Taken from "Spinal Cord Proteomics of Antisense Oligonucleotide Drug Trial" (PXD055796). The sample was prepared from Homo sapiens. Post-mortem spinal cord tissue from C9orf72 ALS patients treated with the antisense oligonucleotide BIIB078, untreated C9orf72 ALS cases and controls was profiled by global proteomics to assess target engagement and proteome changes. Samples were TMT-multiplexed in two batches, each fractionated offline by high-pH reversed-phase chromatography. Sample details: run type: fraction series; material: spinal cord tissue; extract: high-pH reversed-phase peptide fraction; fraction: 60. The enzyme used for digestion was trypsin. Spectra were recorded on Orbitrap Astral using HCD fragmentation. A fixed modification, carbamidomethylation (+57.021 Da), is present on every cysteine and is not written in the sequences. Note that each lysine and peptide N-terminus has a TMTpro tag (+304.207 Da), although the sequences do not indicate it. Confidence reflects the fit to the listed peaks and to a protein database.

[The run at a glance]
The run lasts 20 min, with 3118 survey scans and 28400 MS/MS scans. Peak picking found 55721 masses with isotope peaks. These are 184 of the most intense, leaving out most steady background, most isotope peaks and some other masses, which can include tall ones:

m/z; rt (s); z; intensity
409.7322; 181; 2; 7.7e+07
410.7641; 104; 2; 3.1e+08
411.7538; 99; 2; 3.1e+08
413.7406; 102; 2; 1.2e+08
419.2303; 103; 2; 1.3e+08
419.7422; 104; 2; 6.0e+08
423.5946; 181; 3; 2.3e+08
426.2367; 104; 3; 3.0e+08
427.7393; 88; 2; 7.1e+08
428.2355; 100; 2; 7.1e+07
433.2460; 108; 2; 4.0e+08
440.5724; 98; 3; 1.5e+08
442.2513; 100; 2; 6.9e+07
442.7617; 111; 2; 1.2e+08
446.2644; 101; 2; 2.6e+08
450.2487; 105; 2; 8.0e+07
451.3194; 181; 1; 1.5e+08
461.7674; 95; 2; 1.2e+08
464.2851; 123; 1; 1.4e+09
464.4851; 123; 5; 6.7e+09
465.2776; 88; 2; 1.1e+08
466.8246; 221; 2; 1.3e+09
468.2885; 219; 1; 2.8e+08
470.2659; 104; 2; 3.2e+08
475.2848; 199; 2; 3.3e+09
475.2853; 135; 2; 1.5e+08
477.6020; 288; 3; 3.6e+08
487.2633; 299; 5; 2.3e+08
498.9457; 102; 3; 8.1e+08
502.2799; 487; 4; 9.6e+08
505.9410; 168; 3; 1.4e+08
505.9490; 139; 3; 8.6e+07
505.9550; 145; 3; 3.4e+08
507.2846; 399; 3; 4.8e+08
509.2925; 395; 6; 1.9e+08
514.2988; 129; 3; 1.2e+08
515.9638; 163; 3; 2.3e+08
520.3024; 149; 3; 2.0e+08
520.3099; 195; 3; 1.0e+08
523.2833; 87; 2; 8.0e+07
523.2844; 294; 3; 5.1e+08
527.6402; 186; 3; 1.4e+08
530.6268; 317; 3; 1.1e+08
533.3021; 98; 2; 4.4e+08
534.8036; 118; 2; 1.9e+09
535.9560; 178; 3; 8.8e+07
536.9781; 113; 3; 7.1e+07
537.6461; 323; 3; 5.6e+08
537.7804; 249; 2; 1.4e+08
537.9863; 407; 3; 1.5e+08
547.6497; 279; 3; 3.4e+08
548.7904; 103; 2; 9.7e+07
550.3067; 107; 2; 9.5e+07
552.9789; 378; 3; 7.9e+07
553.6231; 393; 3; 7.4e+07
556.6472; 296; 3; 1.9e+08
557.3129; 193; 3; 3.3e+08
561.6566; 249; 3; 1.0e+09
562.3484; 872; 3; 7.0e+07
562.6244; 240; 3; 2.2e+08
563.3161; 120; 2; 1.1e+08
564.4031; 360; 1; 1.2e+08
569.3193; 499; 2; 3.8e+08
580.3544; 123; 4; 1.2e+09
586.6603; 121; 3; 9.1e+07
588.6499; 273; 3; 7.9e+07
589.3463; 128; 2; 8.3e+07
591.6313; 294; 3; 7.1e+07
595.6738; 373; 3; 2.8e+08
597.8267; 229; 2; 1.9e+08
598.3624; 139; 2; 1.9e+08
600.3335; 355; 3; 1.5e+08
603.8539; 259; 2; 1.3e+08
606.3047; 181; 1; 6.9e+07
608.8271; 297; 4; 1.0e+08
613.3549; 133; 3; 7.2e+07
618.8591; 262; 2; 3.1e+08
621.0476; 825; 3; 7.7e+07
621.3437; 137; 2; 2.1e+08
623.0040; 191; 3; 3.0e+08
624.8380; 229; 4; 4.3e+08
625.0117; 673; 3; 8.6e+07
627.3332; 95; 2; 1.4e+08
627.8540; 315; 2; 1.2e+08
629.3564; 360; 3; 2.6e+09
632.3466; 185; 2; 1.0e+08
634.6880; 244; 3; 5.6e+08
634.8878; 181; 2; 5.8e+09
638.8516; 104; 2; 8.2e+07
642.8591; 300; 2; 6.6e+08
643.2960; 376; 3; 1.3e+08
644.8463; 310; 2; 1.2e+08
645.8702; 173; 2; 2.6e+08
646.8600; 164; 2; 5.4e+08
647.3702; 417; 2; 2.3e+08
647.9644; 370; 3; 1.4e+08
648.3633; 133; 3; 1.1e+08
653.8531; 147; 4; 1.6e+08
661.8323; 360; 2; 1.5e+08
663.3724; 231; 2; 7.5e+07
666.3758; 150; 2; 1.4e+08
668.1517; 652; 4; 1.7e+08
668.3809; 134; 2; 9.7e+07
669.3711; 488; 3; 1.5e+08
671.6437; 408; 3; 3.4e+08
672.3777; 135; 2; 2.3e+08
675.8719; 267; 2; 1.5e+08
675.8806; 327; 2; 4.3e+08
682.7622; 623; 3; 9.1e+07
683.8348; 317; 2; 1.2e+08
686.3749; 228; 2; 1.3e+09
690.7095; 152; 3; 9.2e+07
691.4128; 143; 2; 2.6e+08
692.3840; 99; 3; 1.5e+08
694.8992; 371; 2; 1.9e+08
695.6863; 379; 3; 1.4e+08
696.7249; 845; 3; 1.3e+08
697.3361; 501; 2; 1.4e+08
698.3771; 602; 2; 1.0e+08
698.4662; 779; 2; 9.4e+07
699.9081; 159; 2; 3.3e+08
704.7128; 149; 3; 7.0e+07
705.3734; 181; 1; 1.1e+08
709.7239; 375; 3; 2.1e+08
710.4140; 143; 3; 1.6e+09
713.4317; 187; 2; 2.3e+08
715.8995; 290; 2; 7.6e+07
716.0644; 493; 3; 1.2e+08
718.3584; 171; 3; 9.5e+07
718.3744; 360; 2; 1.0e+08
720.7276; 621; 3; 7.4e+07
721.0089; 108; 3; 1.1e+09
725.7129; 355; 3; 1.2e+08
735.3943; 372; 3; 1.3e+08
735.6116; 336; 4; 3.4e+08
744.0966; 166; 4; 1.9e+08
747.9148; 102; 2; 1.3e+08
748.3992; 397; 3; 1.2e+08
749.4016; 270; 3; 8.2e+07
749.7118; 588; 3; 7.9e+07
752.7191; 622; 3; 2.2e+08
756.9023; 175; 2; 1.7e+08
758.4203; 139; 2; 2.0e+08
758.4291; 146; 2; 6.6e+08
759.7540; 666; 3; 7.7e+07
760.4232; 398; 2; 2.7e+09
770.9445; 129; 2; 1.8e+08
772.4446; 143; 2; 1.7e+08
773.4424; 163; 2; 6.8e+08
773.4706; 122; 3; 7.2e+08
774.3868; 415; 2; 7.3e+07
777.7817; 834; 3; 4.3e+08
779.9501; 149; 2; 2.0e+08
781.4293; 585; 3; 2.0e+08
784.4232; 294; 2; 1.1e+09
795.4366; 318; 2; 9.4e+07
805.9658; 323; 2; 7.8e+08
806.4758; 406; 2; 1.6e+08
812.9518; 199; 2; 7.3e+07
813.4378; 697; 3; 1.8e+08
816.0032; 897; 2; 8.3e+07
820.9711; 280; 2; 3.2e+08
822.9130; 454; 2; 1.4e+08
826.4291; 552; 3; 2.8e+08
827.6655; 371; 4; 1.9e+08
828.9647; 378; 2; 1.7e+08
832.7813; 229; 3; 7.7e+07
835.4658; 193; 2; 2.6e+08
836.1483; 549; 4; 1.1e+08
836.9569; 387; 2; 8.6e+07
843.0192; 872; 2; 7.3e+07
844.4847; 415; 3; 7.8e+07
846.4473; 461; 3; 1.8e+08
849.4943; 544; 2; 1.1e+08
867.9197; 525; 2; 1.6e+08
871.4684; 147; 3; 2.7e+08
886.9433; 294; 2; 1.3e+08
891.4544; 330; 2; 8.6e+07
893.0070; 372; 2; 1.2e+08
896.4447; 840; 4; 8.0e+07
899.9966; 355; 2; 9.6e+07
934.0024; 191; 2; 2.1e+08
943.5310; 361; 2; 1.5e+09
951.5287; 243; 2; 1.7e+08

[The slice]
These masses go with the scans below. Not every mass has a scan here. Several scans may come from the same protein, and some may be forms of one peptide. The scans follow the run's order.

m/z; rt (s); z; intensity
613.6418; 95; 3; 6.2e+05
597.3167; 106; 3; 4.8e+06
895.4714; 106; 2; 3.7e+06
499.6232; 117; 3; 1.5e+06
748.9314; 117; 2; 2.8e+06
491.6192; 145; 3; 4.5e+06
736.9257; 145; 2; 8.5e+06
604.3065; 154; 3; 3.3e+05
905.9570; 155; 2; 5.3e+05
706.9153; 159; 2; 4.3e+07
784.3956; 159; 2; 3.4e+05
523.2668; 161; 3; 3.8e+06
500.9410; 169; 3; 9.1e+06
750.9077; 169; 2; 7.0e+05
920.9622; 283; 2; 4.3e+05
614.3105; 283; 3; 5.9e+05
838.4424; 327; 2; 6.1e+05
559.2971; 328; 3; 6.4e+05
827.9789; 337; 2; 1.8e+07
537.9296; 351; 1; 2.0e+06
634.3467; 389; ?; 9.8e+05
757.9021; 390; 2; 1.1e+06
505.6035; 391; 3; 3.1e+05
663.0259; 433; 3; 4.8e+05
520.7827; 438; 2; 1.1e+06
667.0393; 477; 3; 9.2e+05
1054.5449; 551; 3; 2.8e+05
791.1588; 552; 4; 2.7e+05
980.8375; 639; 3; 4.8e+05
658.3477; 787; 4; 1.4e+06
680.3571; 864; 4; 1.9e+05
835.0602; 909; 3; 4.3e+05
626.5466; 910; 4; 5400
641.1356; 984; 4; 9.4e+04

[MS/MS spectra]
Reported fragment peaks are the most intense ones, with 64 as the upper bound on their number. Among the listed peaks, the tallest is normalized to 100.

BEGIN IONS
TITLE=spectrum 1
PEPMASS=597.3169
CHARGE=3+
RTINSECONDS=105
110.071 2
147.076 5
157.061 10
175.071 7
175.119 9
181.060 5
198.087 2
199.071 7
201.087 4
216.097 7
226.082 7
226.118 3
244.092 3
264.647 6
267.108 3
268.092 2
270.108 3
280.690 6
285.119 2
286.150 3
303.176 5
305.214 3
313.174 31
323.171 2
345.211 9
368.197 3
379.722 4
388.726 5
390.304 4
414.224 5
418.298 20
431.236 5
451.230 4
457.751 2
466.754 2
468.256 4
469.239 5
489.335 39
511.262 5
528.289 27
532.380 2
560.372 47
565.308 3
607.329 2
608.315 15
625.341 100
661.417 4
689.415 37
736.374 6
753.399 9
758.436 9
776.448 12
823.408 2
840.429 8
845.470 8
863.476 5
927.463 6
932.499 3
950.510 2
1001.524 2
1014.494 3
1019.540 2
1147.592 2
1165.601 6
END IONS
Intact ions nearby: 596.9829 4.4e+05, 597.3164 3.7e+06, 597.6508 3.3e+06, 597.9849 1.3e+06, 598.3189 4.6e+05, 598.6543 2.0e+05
Potential peptides:
1. LAAESSSSQPPQQR (99%)
Peaks accounted for:
* 147.076 = int. SS-CO
* 157.061 = int. SS-H2O
* 175.071 = int. SS
* 175.119 = y1
* 198.087 = int. SQ-H2O
* 201.087 = int. AE
* 216.097 = int. SQ
* 226.118 = int. QP
* 264.647 = y4++
* 286.150 = y2-NH3
* 303.176 = y2
* 305.214 = tag ion
* 313.174 = y5++
* 323.171 = int. QPP
* 390.304 = a1
* 418.298 = b1
* 431.236 = y3
* 451.230 = int. QPPQ
* 489.335 = b2
* 511.262 = y4-NH3
* 528.289 = y4
* 532.380 = a3
* 560.372 = b3
* 608.315 = y5-NH3
* 625.341 = y5
* 661.417 = a4
* 689.415 = b4
* 736.374 = y6-NH3
* 753.399 = y6
* 758.436 = b5-H2O
* 776.448 = b5
* 823.408 = y7-NH3
* 840.429 = y7
* 845.470 = b6-H2O
* 863.476 = b6
* 927.463 = y8
* 932.499 = b7-H2O
* 950.510 = b7
* 1014.494 = y9
* 1019.540 = b8-H2O
* 1147.592 = b9-H2O
* 1165.601 = b9

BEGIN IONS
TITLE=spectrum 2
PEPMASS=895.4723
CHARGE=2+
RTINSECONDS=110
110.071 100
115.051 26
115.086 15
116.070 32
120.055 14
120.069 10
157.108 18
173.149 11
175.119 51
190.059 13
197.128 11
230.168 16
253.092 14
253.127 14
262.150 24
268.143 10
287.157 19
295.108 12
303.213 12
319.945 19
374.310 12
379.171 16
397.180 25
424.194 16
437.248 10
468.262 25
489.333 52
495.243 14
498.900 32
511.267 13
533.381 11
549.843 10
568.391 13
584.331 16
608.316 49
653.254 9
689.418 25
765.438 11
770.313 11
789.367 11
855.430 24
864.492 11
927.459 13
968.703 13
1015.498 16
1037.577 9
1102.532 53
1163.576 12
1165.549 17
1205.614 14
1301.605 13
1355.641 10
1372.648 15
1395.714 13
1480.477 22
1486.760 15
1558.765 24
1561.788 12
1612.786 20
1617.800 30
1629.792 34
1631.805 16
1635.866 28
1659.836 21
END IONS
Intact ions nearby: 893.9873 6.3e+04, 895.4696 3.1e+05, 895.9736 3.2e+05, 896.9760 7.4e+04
The same neutral mass as scan 1, at another charge and at about the same time. The peaks in common include scan 1's b2, b4, y1 and y8.
Potential peptides:
1. LAAESSSSQPPQQR (90%)
Peaks accounted for:
* 157.108 = y1-H2O
* 175.119 = y1
* 489.333 = b2
* 511.267 = y4-NH3
* 608.316 = y5-NH3
* 689.418 = b4
* 927.459 = y8
* 1301.605 = y12
* 1355.641 = y13-NH3
* 1372.648 = y13

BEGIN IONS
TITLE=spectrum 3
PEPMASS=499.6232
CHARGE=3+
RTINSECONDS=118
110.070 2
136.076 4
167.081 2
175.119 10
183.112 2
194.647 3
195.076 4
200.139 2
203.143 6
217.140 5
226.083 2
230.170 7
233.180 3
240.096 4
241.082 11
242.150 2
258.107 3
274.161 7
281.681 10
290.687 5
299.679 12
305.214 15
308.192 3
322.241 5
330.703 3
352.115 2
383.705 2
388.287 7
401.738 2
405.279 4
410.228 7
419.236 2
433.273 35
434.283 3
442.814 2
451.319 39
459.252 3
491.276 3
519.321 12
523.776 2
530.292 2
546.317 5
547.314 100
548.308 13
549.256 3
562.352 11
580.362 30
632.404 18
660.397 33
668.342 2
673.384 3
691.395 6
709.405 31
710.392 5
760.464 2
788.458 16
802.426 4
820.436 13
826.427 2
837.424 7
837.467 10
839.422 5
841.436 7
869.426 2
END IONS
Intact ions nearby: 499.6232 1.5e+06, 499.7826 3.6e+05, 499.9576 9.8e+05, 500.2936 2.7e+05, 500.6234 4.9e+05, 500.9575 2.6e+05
Potential peptides:
1. QNLQEEK (99%)
Peaks accounted for:
* 240.096 = int. QE-H2O
* 242.150 = int. LQ
* 258.107 = int. QE
* 281.681 = y2-H2O++
* 290.687 = y2++
* 305.214 = tag ion
* 405.279 = a1
* 410.228 = y4-H2O++
* 419.236 = y4++
* 433.273 = b1
* 451.319 = y1
* 519.321 = a2
* 530.292 = b2-NH3
* 547.314 = b2
* 562.352 = y2-H2O
* 580.362 = y2
* 632.404 = a3
* 660.397 = b3
* 691.395 = y3-H2O
* 709.405 = y3
* 760.464 = a4
* 788.458 = b4
* 820.436 = y4-NH3
* 837.467 = y4

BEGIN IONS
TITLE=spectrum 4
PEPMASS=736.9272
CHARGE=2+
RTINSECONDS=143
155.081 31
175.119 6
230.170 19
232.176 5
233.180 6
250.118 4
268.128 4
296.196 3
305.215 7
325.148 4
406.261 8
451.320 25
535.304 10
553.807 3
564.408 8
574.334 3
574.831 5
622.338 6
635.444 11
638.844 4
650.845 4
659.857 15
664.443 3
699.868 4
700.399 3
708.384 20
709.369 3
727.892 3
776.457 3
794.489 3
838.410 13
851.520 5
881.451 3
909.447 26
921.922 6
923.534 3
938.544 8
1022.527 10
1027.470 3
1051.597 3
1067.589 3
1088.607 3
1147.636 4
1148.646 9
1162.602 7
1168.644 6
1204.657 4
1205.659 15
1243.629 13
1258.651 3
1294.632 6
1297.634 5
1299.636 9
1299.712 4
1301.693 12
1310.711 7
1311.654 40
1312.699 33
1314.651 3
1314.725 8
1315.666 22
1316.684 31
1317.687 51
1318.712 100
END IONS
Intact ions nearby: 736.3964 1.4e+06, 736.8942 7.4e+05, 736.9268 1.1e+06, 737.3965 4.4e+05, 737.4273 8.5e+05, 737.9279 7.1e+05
Potential peptides:
1. TESSEALK (99%)
Peaks accounted for:
* 305.215 = tag ion
* 406.261 = b1
* 451.320 = y1
* 535.304 = b2
* 564.408 = y2
* 622.338 = b3
* 635.444 = y3
* 709.369 = b4
* 838.410 = b5
* 851.520 = y5
* 881.451 = a6
* 909.447 = b6
* 938.544 = y6
* 1022.527 = b7
* 1067.589 = y7

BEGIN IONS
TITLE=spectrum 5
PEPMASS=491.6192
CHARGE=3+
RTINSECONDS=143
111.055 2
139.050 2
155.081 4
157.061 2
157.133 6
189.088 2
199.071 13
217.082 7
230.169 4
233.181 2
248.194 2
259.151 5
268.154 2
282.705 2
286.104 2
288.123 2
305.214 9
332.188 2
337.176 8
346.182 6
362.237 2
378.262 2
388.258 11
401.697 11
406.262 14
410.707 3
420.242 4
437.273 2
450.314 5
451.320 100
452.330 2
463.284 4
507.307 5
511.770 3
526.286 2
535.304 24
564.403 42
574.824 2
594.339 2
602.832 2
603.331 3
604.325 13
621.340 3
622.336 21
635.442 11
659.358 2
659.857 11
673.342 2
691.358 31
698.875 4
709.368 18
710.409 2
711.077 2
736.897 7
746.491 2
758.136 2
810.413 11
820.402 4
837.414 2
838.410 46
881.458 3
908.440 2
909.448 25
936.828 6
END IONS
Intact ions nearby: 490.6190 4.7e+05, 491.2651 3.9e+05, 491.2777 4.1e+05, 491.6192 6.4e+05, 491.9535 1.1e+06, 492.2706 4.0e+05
The same neutral mass as scan 4, in a different charge state and at about the same time. Shared peaks include scan 4's b2, b3, b4, b5, b6, y1, y2 and y3.
Potential peptides:
1. TESSEALK (99%)
Peaks accounted for:
* 189.088 = int. ES-CO
* 199.071 = int. ES-H2O
* 217.082 = int. ES
* 282.705 = y2++
* 305.214 = tag ion
* 406.262 = b1
* 451.320 = y1
* 507.307 = a2
* 535.304 = b2
* 564.403 = y2
* 594.339 = a3
* 604.325 = b3-H2O
* 622.336 = b3
* 635.442 = y3
* 691.358 = b4-H2O
* 709.368 = b4
* 810.413 = a5
* 820.402 = b5-H2O
* 838.410 = b5
* 881.458 = a6
* 909.448 = b6

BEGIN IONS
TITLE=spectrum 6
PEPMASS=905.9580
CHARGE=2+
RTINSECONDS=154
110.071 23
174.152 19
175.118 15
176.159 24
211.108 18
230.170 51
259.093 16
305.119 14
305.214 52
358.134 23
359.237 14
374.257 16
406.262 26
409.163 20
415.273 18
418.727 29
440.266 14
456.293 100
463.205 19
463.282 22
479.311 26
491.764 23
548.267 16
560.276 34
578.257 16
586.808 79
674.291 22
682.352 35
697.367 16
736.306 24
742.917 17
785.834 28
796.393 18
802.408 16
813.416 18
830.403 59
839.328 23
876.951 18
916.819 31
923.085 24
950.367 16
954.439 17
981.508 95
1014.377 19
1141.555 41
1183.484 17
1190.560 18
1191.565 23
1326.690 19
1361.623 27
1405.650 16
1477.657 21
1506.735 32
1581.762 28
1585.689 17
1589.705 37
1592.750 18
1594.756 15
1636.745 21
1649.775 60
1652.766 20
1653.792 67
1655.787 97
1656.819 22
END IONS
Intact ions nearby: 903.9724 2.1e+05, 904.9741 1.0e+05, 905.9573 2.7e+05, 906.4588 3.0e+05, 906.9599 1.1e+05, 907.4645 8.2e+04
Potential peptides:
1. TTYCPANNEPIAR (99%)
Peaks accounted for:
* 175.118 = y1
* 305.214 = tag ion
* 358.134 = int. NNE
* 359.237 = y3
* 406.262 = b1
* 456.293 = y4
* 479.311 = a2
* 682.352 = y6-NH3
* 796.393 = y7-NH3
* 802.408 = a4
* 813.416 = y7
* 830.403 = b4
* 981.508 = y9
* 1405.650 = y12

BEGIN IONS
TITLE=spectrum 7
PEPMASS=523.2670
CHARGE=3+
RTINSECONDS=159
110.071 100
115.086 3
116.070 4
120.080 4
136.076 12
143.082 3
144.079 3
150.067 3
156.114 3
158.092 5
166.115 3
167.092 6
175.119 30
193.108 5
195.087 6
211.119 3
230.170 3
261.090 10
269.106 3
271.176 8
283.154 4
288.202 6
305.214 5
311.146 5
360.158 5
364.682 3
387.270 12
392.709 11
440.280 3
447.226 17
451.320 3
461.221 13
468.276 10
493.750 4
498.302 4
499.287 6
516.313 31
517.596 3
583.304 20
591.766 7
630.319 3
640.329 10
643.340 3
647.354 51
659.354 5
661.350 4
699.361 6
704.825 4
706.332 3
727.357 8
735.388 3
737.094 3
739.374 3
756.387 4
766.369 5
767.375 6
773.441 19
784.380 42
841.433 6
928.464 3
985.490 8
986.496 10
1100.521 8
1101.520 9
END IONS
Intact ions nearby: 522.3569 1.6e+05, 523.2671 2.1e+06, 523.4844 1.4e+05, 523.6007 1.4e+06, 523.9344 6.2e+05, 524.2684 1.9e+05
Potential peptides:
1. YDGSGHMEVLR (99%)
Peaks accounted for:
* 110.071 = immonium H
* 136.076 = immonium Y
* 158.092 = y1-NH3
* 167.092 = int. GH-CO
* 175.119 = y1
* 195.087 = int. GH
* 261.090 = int. ME
* 269.106 = int. HM
* 271.176 = y2-NH3
* 288.202 = y2
* 305.214 = tag ion
* 360.158 = int. MEV
* 387.270 = y3
* 392.709 = y6++
* 440.280 = a1
* 461.221 = b6++
* 468.276 = b1
* 498.302 = y4-H2O
* 499.287 = y4-NH3
* 516.313 = y4
* 583.304 = b2
* 640.329 = b3
* 647.354 = y5
* 699.361 = a4
* 727.357 = b4
* 756.387 = a5
* 766.369 = b5-H2O
* 784.380 = b5
* 841.433 = y7
* 928.464 = y8
* 985.490 = y9
* 1100.521 = y10
* 1101.520 = y10 isotope

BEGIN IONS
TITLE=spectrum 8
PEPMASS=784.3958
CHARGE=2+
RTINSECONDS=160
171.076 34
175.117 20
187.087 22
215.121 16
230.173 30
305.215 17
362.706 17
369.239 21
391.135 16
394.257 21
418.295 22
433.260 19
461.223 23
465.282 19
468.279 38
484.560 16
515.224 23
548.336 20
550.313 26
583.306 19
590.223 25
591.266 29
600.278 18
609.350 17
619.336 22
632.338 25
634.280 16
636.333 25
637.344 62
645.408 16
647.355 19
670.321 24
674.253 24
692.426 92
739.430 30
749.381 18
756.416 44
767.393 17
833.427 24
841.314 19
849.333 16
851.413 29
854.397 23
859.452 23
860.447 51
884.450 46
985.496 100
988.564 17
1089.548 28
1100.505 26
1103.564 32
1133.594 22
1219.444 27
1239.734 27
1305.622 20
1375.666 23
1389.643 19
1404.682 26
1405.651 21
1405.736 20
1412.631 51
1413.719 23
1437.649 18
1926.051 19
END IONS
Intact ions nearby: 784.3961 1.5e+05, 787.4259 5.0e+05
Same neutral mass as scan 7, in a different charge state and at about the same time. The peaks in common include scan 7's b1, b2, b6++, y1, y5, y9 and y10.
Potential peptides:
1. YDGSGHMEVLR (95%)
Peaks accounted for:
* 175.117 = y1
* 305.215 = tag ion
* 461.223 = b6++
* 468.279 = b1
* 583.306 = b2
* 591.266 = b8++
* 647.355 = y5
* 767.393 = y6-NH3
* 985.496 = y9
* 1100.505 = y10
* 1375.666 = b10-H2O

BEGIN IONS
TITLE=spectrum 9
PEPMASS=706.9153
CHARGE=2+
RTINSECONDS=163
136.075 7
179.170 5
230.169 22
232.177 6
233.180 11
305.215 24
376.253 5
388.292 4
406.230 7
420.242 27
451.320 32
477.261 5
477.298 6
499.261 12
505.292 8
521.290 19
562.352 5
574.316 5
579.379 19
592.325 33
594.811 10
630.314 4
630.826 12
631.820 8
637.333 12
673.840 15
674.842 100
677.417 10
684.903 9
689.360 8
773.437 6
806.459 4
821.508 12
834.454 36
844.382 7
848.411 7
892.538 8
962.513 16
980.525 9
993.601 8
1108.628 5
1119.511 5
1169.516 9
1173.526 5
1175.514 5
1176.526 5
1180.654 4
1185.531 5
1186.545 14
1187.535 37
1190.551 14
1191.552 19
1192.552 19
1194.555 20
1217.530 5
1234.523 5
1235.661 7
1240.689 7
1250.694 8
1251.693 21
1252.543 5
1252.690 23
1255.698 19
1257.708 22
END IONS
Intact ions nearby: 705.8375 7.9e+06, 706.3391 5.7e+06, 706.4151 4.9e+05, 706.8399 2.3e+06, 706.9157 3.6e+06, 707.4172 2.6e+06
Potential peptides:
1. DTALEQK (45%)
2. other (55%)
Peaks accounted for:
* 305.215 = tag ion
* 420.242 = b1
* 451.320 = y1
* 521.290 = b2
* 562.352 = y2-NH3
* 574.316 = b3-H2O
* 579.379 = y2
* 592.325 = b3
* 806.459 = a5
* 821.508 = y4
* 834.454 = b5
* 892.538 = y5
* 962.513 = b6
* 993.601 = y6

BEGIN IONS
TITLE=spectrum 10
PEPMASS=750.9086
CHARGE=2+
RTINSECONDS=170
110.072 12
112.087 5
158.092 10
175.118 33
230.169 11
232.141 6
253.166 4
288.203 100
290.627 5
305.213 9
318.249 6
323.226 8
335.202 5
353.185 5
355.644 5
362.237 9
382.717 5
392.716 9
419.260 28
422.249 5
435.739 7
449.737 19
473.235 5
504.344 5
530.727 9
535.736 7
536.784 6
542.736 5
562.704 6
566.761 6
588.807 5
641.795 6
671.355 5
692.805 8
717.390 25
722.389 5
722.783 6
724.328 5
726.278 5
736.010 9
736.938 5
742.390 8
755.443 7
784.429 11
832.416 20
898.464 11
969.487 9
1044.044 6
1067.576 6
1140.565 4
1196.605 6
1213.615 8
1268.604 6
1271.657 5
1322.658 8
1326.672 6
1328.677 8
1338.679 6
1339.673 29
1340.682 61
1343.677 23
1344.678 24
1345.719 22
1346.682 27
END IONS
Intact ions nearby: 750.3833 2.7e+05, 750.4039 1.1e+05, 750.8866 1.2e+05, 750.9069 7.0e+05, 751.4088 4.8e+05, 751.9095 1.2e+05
Potential peptides:
1. NLHDNLSDLR (99%)
Peaks accounted for:
* 110.072 = immonium H
* 112.087 = immonium R-NH3
* 158.092 = y1-NH3
* 175.118 = y1
* 288.203 = y2
* 305.213 = tag ion
* 419.260 = b1
* 449.737 = b5++
* 473.235 = y4-NH3
* 504.344 = a2
* 717.390 = y6
* 742.390 = precursor-NH3++
* 784.429 = b4
* 832.416 = y7
* 898.464 = b5
* 969.487 = y8
* 1196.605 = b8-NH3
* 1213.615 = b8
* 1326.672 = b9

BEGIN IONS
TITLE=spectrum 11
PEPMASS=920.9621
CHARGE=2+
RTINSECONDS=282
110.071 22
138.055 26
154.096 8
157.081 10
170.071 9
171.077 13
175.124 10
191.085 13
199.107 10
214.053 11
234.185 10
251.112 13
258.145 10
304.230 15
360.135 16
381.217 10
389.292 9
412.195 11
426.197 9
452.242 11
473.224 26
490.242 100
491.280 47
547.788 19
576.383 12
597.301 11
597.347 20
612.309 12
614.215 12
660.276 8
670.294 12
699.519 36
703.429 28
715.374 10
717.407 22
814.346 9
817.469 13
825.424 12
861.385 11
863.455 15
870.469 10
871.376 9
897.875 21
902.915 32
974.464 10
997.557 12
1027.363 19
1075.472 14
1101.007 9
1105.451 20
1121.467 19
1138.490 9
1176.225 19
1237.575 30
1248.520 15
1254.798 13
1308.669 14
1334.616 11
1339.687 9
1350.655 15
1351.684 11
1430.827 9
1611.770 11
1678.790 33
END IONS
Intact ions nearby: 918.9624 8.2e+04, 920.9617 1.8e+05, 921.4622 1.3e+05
Potential peptides:
1. ADIVNYNQEPMSR (99%)
Peaks accounted for:
* 473.224 = y4-NH3
* 490.242 = y4
* 491.280 = b2
* 703.429 = b4
* 817.469 = b5
* 861.385 = y7
* 1121.467 = y9-NH3
* 1138.490 = y9
* 1237.575 = y10
* 1350.655 = y11
* 1351.684 = b9

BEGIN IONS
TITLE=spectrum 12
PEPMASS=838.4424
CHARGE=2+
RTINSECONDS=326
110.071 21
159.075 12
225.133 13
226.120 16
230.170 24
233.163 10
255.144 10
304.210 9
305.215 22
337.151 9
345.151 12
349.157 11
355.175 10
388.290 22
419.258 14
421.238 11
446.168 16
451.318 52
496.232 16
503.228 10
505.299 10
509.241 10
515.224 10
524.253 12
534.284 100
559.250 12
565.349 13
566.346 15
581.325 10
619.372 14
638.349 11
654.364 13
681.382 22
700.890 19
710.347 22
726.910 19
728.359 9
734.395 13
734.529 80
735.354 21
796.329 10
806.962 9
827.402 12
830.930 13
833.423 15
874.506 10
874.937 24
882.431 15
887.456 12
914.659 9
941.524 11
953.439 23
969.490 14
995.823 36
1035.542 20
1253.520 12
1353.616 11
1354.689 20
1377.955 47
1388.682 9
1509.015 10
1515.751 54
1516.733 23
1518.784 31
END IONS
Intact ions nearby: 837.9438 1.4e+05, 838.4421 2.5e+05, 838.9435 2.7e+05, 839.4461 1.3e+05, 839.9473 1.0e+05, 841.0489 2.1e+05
Potential peptides:
1. SDGGNFLDDK (90%)
Peaks accounted for:
* 305.215 = tag ion
* 451.318 = y1
* 566.346 = y2
* 681.382 = y3
* 735.354 = b5
* 882.431 = b6
* 941.524 = y5

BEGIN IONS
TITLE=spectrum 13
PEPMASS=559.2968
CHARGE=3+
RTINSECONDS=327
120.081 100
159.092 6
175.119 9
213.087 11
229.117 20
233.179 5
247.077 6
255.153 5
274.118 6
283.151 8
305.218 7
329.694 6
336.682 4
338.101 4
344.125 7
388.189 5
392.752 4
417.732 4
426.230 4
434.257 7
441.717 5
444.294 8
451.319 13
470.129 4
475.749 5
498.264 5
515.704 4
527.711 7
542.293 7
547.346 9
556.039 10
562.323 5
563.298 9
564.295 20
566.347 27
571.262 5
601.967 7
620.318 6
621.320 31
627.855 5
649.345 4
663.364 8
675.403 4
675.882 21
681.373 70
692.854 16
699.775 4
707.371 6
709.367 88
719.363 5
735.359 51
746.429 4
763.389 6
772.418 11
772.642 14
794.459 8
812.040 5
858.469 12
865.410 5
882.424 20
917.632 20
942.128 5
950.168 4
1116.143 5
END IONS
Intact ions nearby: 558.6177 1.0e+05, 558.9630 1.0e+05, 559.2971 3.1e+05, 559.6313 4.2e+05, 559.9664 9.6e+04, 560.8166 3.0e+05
The same neutral mass as scan 12, at another charge and at about the same time. Recurring here: scan 12's b5, b6, y1, y2 and y3.
Potential peptides:
1. SDGGNFLDDK (99%)
Peaks accounted for:
* 120.081 = immonium F
* 229.117 = int. LD
* 451.319 = y1
* 564.295 = b3
* 566.347 = y2
* 621.320 = b4
* 663.364 = y3-H2O
* 681.373 = y3
* 735.359 = b5
* 794.459 = y4
* 882.424 = b6

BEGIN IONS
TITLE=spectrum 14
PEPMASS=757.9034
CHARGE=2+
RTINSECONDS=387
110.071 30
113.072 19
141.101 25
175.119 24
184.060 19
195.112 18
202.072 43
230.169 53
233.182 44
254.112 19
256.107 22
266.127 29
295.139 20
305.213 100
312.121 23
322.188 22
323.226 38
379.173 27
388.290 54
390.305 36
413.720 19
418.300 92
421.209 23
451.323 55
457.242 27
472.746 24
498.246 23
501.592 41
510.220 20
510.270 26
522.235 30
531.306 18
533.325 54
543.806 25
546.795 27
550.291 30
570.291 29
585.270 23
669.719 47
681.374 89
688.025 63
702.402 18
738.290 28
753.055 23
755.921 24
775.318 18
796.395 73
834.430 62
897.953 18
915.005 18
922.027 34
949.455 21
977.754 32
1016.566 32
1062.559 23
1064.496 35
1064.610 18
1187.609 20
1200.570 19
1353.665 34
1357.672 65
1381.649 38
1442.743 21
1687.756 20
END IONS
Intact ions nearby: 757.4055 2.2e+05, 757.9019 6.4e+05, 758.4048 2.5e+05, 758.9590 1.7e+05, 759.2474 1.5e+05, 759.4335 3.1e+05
Potential peptides:
1. IDWDDDK (99%)
Peaks accounted for:
* 305.213 = tag ion
* 390.305 = a1
* 418.300 = b1
* 451.323 = y1
* 533.325 = b2
* 681.374 = y3
* 796.395 = y4
* 834.430 = b4
* 949.455 = b5
* 1064.496 = b6

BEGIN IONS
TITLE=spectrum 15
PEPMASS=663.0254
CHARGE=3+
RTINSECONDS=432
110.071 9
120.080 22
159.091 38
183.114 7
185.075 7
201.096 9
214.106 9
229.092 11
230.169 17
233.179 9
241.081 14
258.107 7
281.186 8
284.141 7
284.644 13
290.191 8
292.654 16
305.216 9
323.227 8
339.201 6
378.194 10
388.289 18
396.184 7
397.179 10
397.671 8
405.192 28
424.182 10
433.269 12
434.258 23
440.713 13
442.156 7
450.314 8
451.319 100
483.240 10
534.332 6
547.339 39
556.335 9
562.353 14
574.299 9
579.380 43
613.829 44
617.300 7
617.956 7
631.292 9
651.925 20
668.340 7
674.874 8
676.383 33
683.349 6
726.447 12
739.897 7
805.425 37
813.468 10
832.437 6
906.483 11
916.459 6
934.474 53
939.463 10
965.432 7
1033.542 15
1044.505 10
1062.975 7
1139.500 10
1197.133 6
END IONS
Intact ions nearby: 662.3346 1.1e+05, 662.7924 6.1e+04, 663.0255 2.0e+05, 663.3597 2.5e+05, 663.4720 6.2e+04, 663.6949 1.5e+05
Potential peptides:
1. ELEEEVNNFQK (99%)
Peaks accounted for:
* 120.080 = immonium F
* 201.096 = int. NN-CO
* 229.092 = int. NN
* 290.191 = y2++
* 305.216 = tag ion
* 434.258 = b1
* 451.319 = y1
* 547.339 = b2
* 562.353 = y2-NH3
* 579.380 = y2
* 676.383 = b3
* 726.447 = y3
* 805.425 = b4
* 916.459 = b5-H2O
* 934.474 = b5
* 1033.542 = b6

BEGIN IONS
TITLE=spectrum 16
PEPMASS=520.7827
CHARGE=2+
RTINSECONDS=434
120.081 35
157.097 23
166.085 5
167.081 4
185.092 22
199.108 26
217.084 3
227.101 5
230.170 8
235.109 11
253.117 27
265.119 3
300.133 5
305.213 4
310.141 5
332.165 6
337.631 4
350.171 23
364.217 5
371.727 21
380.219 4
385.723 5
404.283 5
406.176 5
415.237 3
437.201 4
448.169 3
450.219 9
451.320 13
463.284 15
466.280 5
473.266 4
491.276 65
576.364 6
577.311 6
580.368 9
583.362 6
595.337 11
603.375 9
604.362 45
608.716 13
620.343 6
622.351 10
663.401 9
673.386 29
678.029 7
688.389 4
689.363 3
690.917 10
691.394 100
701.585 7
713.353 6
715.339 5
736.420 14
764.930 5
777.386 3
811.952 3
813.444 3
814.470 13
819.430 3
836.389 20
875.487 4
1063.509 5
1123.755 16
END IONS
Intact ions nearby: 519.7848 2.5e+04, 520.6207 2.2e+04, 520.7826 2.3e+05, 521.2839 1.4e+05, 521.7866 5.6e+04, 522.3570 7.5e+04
Potential peptides:
1. GELSPSF (95%)
Peaks accounted for:
* 120.081 = immonium F
* 157.097 = int. SP-CO
* 166.085 = y1
* 167.081 = int. SP-H2O
* 185.092 = int. SP
* 235.109 = y2-H2O
* 253.117 = y2
* 305.213 = tag ion
* 332.165 = y3-H2O
* 350.171 = y3
* 437.201 = y4
* 463.284 = a2
* 473.266 = b2-H2O
* 491.276 = b2
* 576.364 = a3
* 604.362 = b3
* 663.401 = a4
* 673.386 = b4-H2O
* 691.394 = b4
* 875.487 = b6

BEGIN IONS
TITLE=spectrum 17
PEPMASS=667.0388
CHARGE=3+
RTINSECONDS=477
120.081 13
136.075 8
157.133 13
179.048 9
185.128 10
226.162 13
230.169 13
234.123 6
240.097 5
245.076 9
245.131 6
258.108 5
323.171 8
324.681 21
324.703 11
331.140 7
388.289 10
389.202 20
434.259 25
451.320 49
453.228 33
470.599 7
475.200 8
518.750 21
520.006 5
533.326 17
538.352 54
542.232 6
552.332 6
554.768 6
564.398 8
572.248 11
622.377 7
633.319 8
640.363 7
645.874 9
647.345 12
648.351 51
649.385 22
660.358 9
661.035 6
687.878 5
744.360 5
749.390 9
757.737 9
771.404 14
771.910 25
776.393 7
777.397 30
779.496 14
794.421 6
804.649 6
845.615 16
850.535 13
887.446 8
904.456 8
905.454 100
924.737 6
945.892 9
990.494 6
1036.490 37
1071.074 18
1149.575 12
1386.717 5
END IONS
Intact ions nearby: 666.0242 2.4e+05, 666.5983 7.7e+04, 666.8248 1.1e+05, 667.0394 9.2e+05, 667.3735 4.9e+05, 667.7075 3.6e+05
Potential peptides:
1. EVDEQMLAIQSK (99%)
Peaks accounted for:
* 157.133 = int. LA-CO
* 185.128 = int. LA
* 226.162 = y1++
* 240.097 = int. EQ-H2O
* 245.076 = int. DE
* 245.131 = int. ML
* 258.108 = int. EQ
* 324.703 = y3-H2O++
* 434.259 = b1
* 451.320 = y1
* 533.326 = b2
* 538.352 = y2
* 648.351 = b3
* 649.385 = y3-NH3
* 661.035 = precursor-H2O+++
* 777.397 = b4
* 779.496 = y4
* 850.535 = y5
* 887.446 = b5-H2O
* 905.454 = b5
* 1036.490 = b6
* 1149.575 = b7

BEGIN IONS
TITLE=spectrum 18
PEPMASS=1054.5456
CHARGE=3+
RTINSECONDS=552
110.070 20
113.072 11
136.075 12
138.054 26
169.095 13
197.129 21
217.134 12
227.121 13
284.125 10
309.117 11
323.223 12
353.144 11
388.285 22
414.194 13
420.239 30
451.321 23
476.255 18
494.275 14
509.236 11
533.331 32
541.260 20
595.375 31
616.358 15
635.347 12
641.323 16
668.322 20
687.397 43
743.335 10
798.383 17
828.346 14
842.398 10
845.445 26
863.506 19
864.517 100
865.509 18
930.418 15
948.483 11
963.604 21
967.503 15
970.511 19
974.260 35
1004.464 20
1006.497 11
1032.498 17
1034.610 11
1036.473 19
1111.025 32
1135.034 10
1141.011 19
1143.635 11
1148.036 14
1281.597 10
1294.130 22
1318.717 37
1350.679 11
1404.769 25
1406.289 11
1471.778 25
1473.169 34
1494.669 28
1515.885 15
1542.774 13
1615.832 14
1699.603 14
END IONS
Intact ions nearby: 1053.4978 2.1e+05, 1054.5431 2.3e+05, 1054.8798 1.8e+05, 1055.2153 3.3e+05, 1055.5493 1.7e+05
Potential peptides:
1. DLPGPEGAGPFEASQPADSAVPATSGK (90%)
Peaks accounted for:
* 284.125 = int. GPE
* 420.239 = b1
* 451.321 = y1
* 509.236 = int. PGPEGA
* 533.331 = b2
* 541.260 = int. PADSAV
* 595.375 = y3
* 687.397 = b4
* 864.517 = y6
* 970.511 = b7
* 1034.610 = y8
* 1404.769 = y12
* 1542.774 = b13

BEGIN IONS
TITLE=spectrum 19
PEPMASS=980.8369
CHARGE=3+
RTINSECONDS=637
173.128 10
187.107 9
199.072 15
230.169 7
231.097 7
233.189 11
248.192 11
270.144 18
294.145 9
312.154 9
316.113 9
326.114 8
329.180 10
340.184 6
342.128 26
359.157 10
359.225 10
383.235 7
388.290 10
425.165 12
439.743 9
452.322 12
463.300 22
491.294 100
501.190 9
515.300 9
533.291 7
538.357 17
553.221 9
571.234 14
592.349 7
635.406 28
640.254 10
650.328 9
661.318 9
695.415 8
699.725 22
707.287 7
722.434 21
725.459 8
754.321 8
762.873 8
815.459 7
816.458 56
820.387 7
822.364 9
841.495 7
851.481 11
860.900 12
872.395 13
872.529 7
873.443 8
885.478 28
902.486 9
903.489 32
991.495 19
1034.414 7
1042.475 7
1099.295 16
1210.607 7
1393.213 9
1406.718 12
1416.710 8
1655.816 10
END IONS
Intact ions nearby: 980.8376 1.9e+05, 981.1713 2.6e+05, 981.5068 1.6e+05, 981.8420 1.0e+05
Potential peptides:
1. WPEVSPEDTQSLSLSEESPSK (90%)
Peaks accounted for:
* 329.180 = int. QSL
* 342.128 = int. PED
* 463.300 = a1
* 491.294 = b1
* 538.357 = y2
* 571.234 = int. PEDTQ
* 635.406 = y3
* 722.434 = y4
* 816.458 = b4
* 851.481 = y5
* 885.478 = b5-H2O
* 903.489 = b5
* 1655.816 = b12-H2O

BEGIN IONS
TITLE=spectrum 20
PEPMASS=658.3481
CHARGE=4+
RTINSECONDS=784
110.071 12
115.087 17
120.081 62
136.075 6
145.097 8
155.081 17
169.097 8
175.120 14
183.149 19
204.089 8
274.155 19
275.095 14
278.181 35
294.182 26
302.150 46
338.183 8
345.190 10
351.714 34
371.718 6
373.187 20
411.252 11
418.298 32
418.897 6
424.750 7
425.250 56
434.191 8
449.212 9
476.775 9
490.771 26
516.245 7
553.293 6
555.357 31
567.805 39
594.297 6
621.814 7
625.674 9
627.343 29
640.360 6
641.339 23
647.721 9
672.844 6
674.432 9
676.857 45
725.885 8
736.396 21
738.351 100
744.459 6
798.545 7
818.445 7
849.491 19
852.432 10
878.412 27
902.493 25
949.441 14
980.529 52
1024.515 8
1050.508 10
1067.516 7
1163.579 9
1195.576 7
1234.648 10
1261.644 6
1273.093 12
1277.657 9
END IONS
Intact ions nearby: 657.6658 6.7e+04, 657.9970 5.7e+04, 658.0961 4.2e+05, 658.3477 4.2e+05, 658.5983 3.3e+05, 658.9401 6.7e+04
Potential peptides:
1. LHFFMPGFAPLTARGSQ[+0.9840]QYR selected as M+1 (65%)
2. LHFFMPGFAPLTARGSQQ[+0.9840]YR selected as M+1 (25%)
Peaks accounted for under the best match:
* 110.071 = immonium H
* 120.081 = immonium F
* 136.075 = immonium Y
* 155.081 = int. PG
* 169.097 = int. AP
* 175.120 = y1
* 278.181 = b2++
* 302.150 = int. PGF
* 338.183 = y2
* 351.714 = b3++
* 373.187 = int. PGFA
* 418.298 = b1
* 425.250 = b4++
* 449.212 = y3-NH3
* 490.771 = b5++
* 555.357 = b2
* 567.805 = b7++
* 594.297 = y16+++
* 641.339 = b8++
* 674.432 = a3
* 676.857 = b9++
* 849.491 = b4
* 878.412 = y7-NH3
* 949.441 = y8-NH3
* 980.529 = b5
* 1050.508 = y9-NH3
* 1067.516 = y9
* 1163.579 = y10-NH3
* 1277.657 = y11

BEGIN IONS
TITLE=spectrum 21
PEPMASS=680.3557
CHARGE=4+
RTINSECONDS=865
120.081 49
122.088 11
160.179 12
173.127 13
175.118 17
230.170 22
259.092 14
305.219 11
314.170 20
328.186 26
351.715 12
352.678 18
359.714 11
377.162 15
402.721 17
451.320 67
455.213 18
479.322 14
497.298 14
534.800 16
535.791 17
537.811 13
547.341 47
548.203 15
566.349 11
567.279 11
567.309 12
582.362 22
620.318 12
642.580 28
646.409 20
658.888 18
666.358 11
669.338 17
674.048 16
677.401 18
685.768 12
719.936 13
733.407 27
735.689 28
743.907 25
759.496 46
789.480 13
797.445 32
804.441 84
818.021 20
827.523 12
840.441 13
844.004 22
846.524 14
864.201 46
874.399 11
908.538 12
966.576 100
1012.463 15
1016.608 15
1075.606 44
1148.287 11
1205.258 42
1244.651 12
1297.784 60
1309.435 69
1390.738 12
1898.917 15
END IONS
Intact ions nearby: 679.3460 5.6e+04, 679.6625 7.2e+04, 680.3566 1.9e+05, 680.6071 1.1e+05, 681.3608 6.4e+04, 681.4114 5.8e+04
Potential peptides:
1. ELVLSSPEDLTQDFEEMK (90%)
Peaks accounted for:
* 120.081 = immonium F
* 451.320 = y1
* 547.341 = b2
* 582.362 = y2
* 646.409 = b3
* 759.496 = b4
* 840.441 = y4
* 846.524 = b5

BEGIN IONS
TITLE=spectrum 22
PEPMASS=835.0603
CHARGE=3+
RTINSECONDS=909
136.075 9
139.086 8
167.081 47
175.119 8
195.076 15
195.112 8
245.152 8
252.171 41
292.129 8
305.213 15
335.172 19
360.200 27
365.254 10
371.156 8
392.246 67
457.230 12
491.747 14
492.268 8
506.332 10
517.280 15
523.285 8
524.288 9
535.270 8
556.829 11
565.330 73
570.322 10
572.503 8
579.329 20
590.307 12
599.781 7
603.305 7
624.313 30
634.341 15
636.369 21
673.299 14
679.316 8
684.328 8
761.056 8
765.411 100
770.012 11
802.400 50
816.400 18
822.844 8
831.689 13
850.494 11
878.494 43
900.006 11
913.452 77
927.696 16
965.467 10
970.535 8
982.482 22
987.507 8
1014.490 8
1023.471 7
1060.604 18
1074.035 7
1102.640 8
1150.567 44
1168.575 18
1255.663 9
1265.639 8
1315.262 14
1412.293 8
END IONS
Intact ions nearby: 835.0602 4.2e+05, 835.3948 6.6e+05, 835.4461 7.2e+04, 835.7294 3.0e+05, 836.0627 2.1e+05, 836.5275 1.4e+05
Potential peptides:
1. SPFEIIS[+79.9663]PPAS[+79.9663]PPEMVGQR (99%)
Peaks accounted for:
* 175.119 = y1
* 195.112 = int. PP
* 305.213 = tag ion
* 360.200 = y3
* 392.246 = b1
* 457.230 = y8++
* 491.747 = y9-H3PO4++
* 590.307 = y5
* 624.313 = y12-H3PO4++
* 636.369 = b3
* 673.299 = y12++
* 765.411 = b4
* 802.400 = precursor-H3PO4+++
* 816.400 = y7
* 850.494 = a5
* 878.494 = b5
* 913.452 = y8
* 982.482 = y9-H3PO4
* 1060.604 = b7-H3PO4
* 1150.567 = y11-H3PO4

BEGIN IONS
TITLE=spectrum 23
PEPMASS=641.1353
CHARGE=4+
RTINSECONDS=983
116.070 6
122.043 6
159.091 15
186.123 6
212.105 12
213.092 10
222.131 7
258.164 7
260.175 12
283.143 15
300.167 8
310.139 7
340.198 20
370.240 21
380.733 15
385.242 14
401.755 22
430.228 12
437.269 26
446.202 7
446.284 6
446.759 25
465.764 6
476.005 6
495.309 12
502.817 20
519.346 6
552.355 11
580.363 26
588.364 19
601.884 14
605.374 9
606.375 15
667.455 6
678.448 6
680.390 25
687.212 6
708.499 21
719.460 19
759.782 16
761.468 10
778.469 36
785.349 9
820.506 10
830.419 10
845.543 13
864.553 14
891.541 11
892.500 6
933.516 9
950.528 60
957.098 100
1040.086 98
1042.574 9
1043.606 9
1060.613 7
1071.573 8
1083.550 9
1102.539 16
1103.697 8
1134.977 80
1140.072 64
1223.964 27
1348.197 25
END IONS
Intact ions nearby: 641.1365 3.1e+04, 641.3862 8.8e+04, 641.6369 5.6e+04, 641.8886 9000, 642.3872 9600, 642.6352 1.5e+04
Potential peptides:
1. LTSITALVVWLPANPTEK (99%)
Peaks accounted for:
* 159.091 = immonium W
* 380.733 = y4-H2O++
* 385.242 = int. TALV
* 446.759 = y5++
* 519.346 = b2
* 580.363 = y2
* 588.364 = b3-H2O
* 606.375 = b3
* 680.390 = y9++
* 719.460 = b4
* 778.469 = y4
* 820.506 = b5
* 891.541 = b6
* 892.500 = y5
* 1042.574 = y7-H2O
* 1060.613 = y7
* 1103.697 = b8

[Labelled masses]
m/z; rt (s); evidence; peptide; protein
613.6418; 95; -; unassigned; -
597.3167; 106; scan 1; LAAESSSSQPPQQR; DTNA
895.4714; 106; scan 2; LAAESSSSQPPQQR; DTNA
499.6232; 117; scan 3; QNLQEEK; FAF2
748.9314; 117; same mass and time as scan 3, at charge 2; QNLQEEK; FAF2
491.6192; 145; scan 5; TESSEALK; MAP1A
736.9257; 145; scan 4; TESSEALK; MAP1A
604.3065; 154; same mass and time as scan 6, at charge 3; TTYCPANNEPIAR; ALDH7A1
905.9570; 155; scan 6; TTYCPANNEPIAR; ALDH7A1
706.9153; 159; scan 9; DTALEQK (only a guess); MAP1A, if the peptide is right
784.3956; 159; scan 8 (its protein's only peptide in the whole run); YDGSGHMEVLR; LRP1 (rests on one peptide)
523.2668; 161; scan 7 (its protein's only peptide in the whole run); YDGSGHMEVLR; LRP1 (rests on one peptide)
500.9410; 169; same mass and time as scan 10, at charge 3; NLHDNLSDLR; OPLAH
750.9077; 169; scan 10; NLHDNLSDLR; OPLAH
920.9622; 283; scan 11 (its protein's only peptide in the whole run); ADIVNYNQEPMSR; RAB28 (rests on one peptide)
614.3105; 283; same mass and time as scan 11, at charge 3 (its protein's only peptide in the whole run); ADIVNYNQEPMSR; RAB28 (rests on one peptide)
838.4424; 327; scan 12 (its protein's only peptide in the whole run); SDGGNFLDDK; SPOCK3 (or a close relative) (rests on one peptide)
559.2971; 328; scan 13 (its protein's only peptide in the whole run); SDGGNFLDDK; SPOCK3 (or a close relative) (rests on one peptide)
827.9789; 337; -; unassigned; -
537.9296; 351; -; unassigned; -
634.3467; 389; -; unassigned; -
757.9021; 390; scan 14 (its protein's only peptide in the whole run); IDWDDDK; IGHV2-70D (or a close relative) (rests on one peptide)
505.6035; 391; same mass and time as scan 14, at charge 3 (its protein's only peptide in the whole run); IDWDDDK; IGHV2-70D (or a close relative) (rests on one peptide)
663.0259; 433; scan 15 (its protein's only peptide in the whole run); ELEEEVNNFQK; SEPTIN11 (rests on one peptide)
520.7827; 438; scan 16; GELSPSF; MAP1A
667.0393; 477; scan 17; EVDEQMLAIQSK; TUBB3 (or a close relative)
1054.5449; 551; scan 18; DLPGPEGAGPFEASQPADSAVPATSGK; MAP1A
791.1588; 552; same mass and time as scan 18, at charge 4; DLPGPEGAGPFEASQPADSAVPATSGK; MAP1A
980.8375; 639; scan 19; WPEVSPEDTQSLSLSEESPSK; MAP1A
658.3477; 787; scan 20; LHFFMPGFAPLTARGSQ[+0.9840]QYR selected as M+1 (uncertain); TUBB3
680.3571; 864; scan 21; ELVLSSPEDLTQDFEEMK; MAP1A
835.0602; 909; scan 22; SPFEIIS[+79.9663]PPAS[+79.9663]PPEMVGQR; MAP1A
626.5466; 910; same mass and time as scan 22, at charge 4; SPFEIIS[+79.9663]PPAS[+79.9663]PPEMVGQR; MAP1A
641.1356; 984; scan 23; LTSITALVVWLPANPTEK; MAP1A

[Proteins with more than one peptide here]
- Scans 4, 5, 16, 18, 19, 21, 22 and 23: 7 peptides of Microtubule-associated protein 1A (MAP1A, P78559). These scans cover residues 244-261, 382-389, 522-539, 774-800, 1186-1206, 1791-1809 and 2446-2452 of its 2803 residues. Scan 9 may belong here too.
- Scans 17 and 20: 2 peptides of Tubulin beta-3 chain (TUBB3, Q13509). These scans cover residues 263-282 and 325-336 of its 450 residues. 1 of the peptides could also come from a close relative.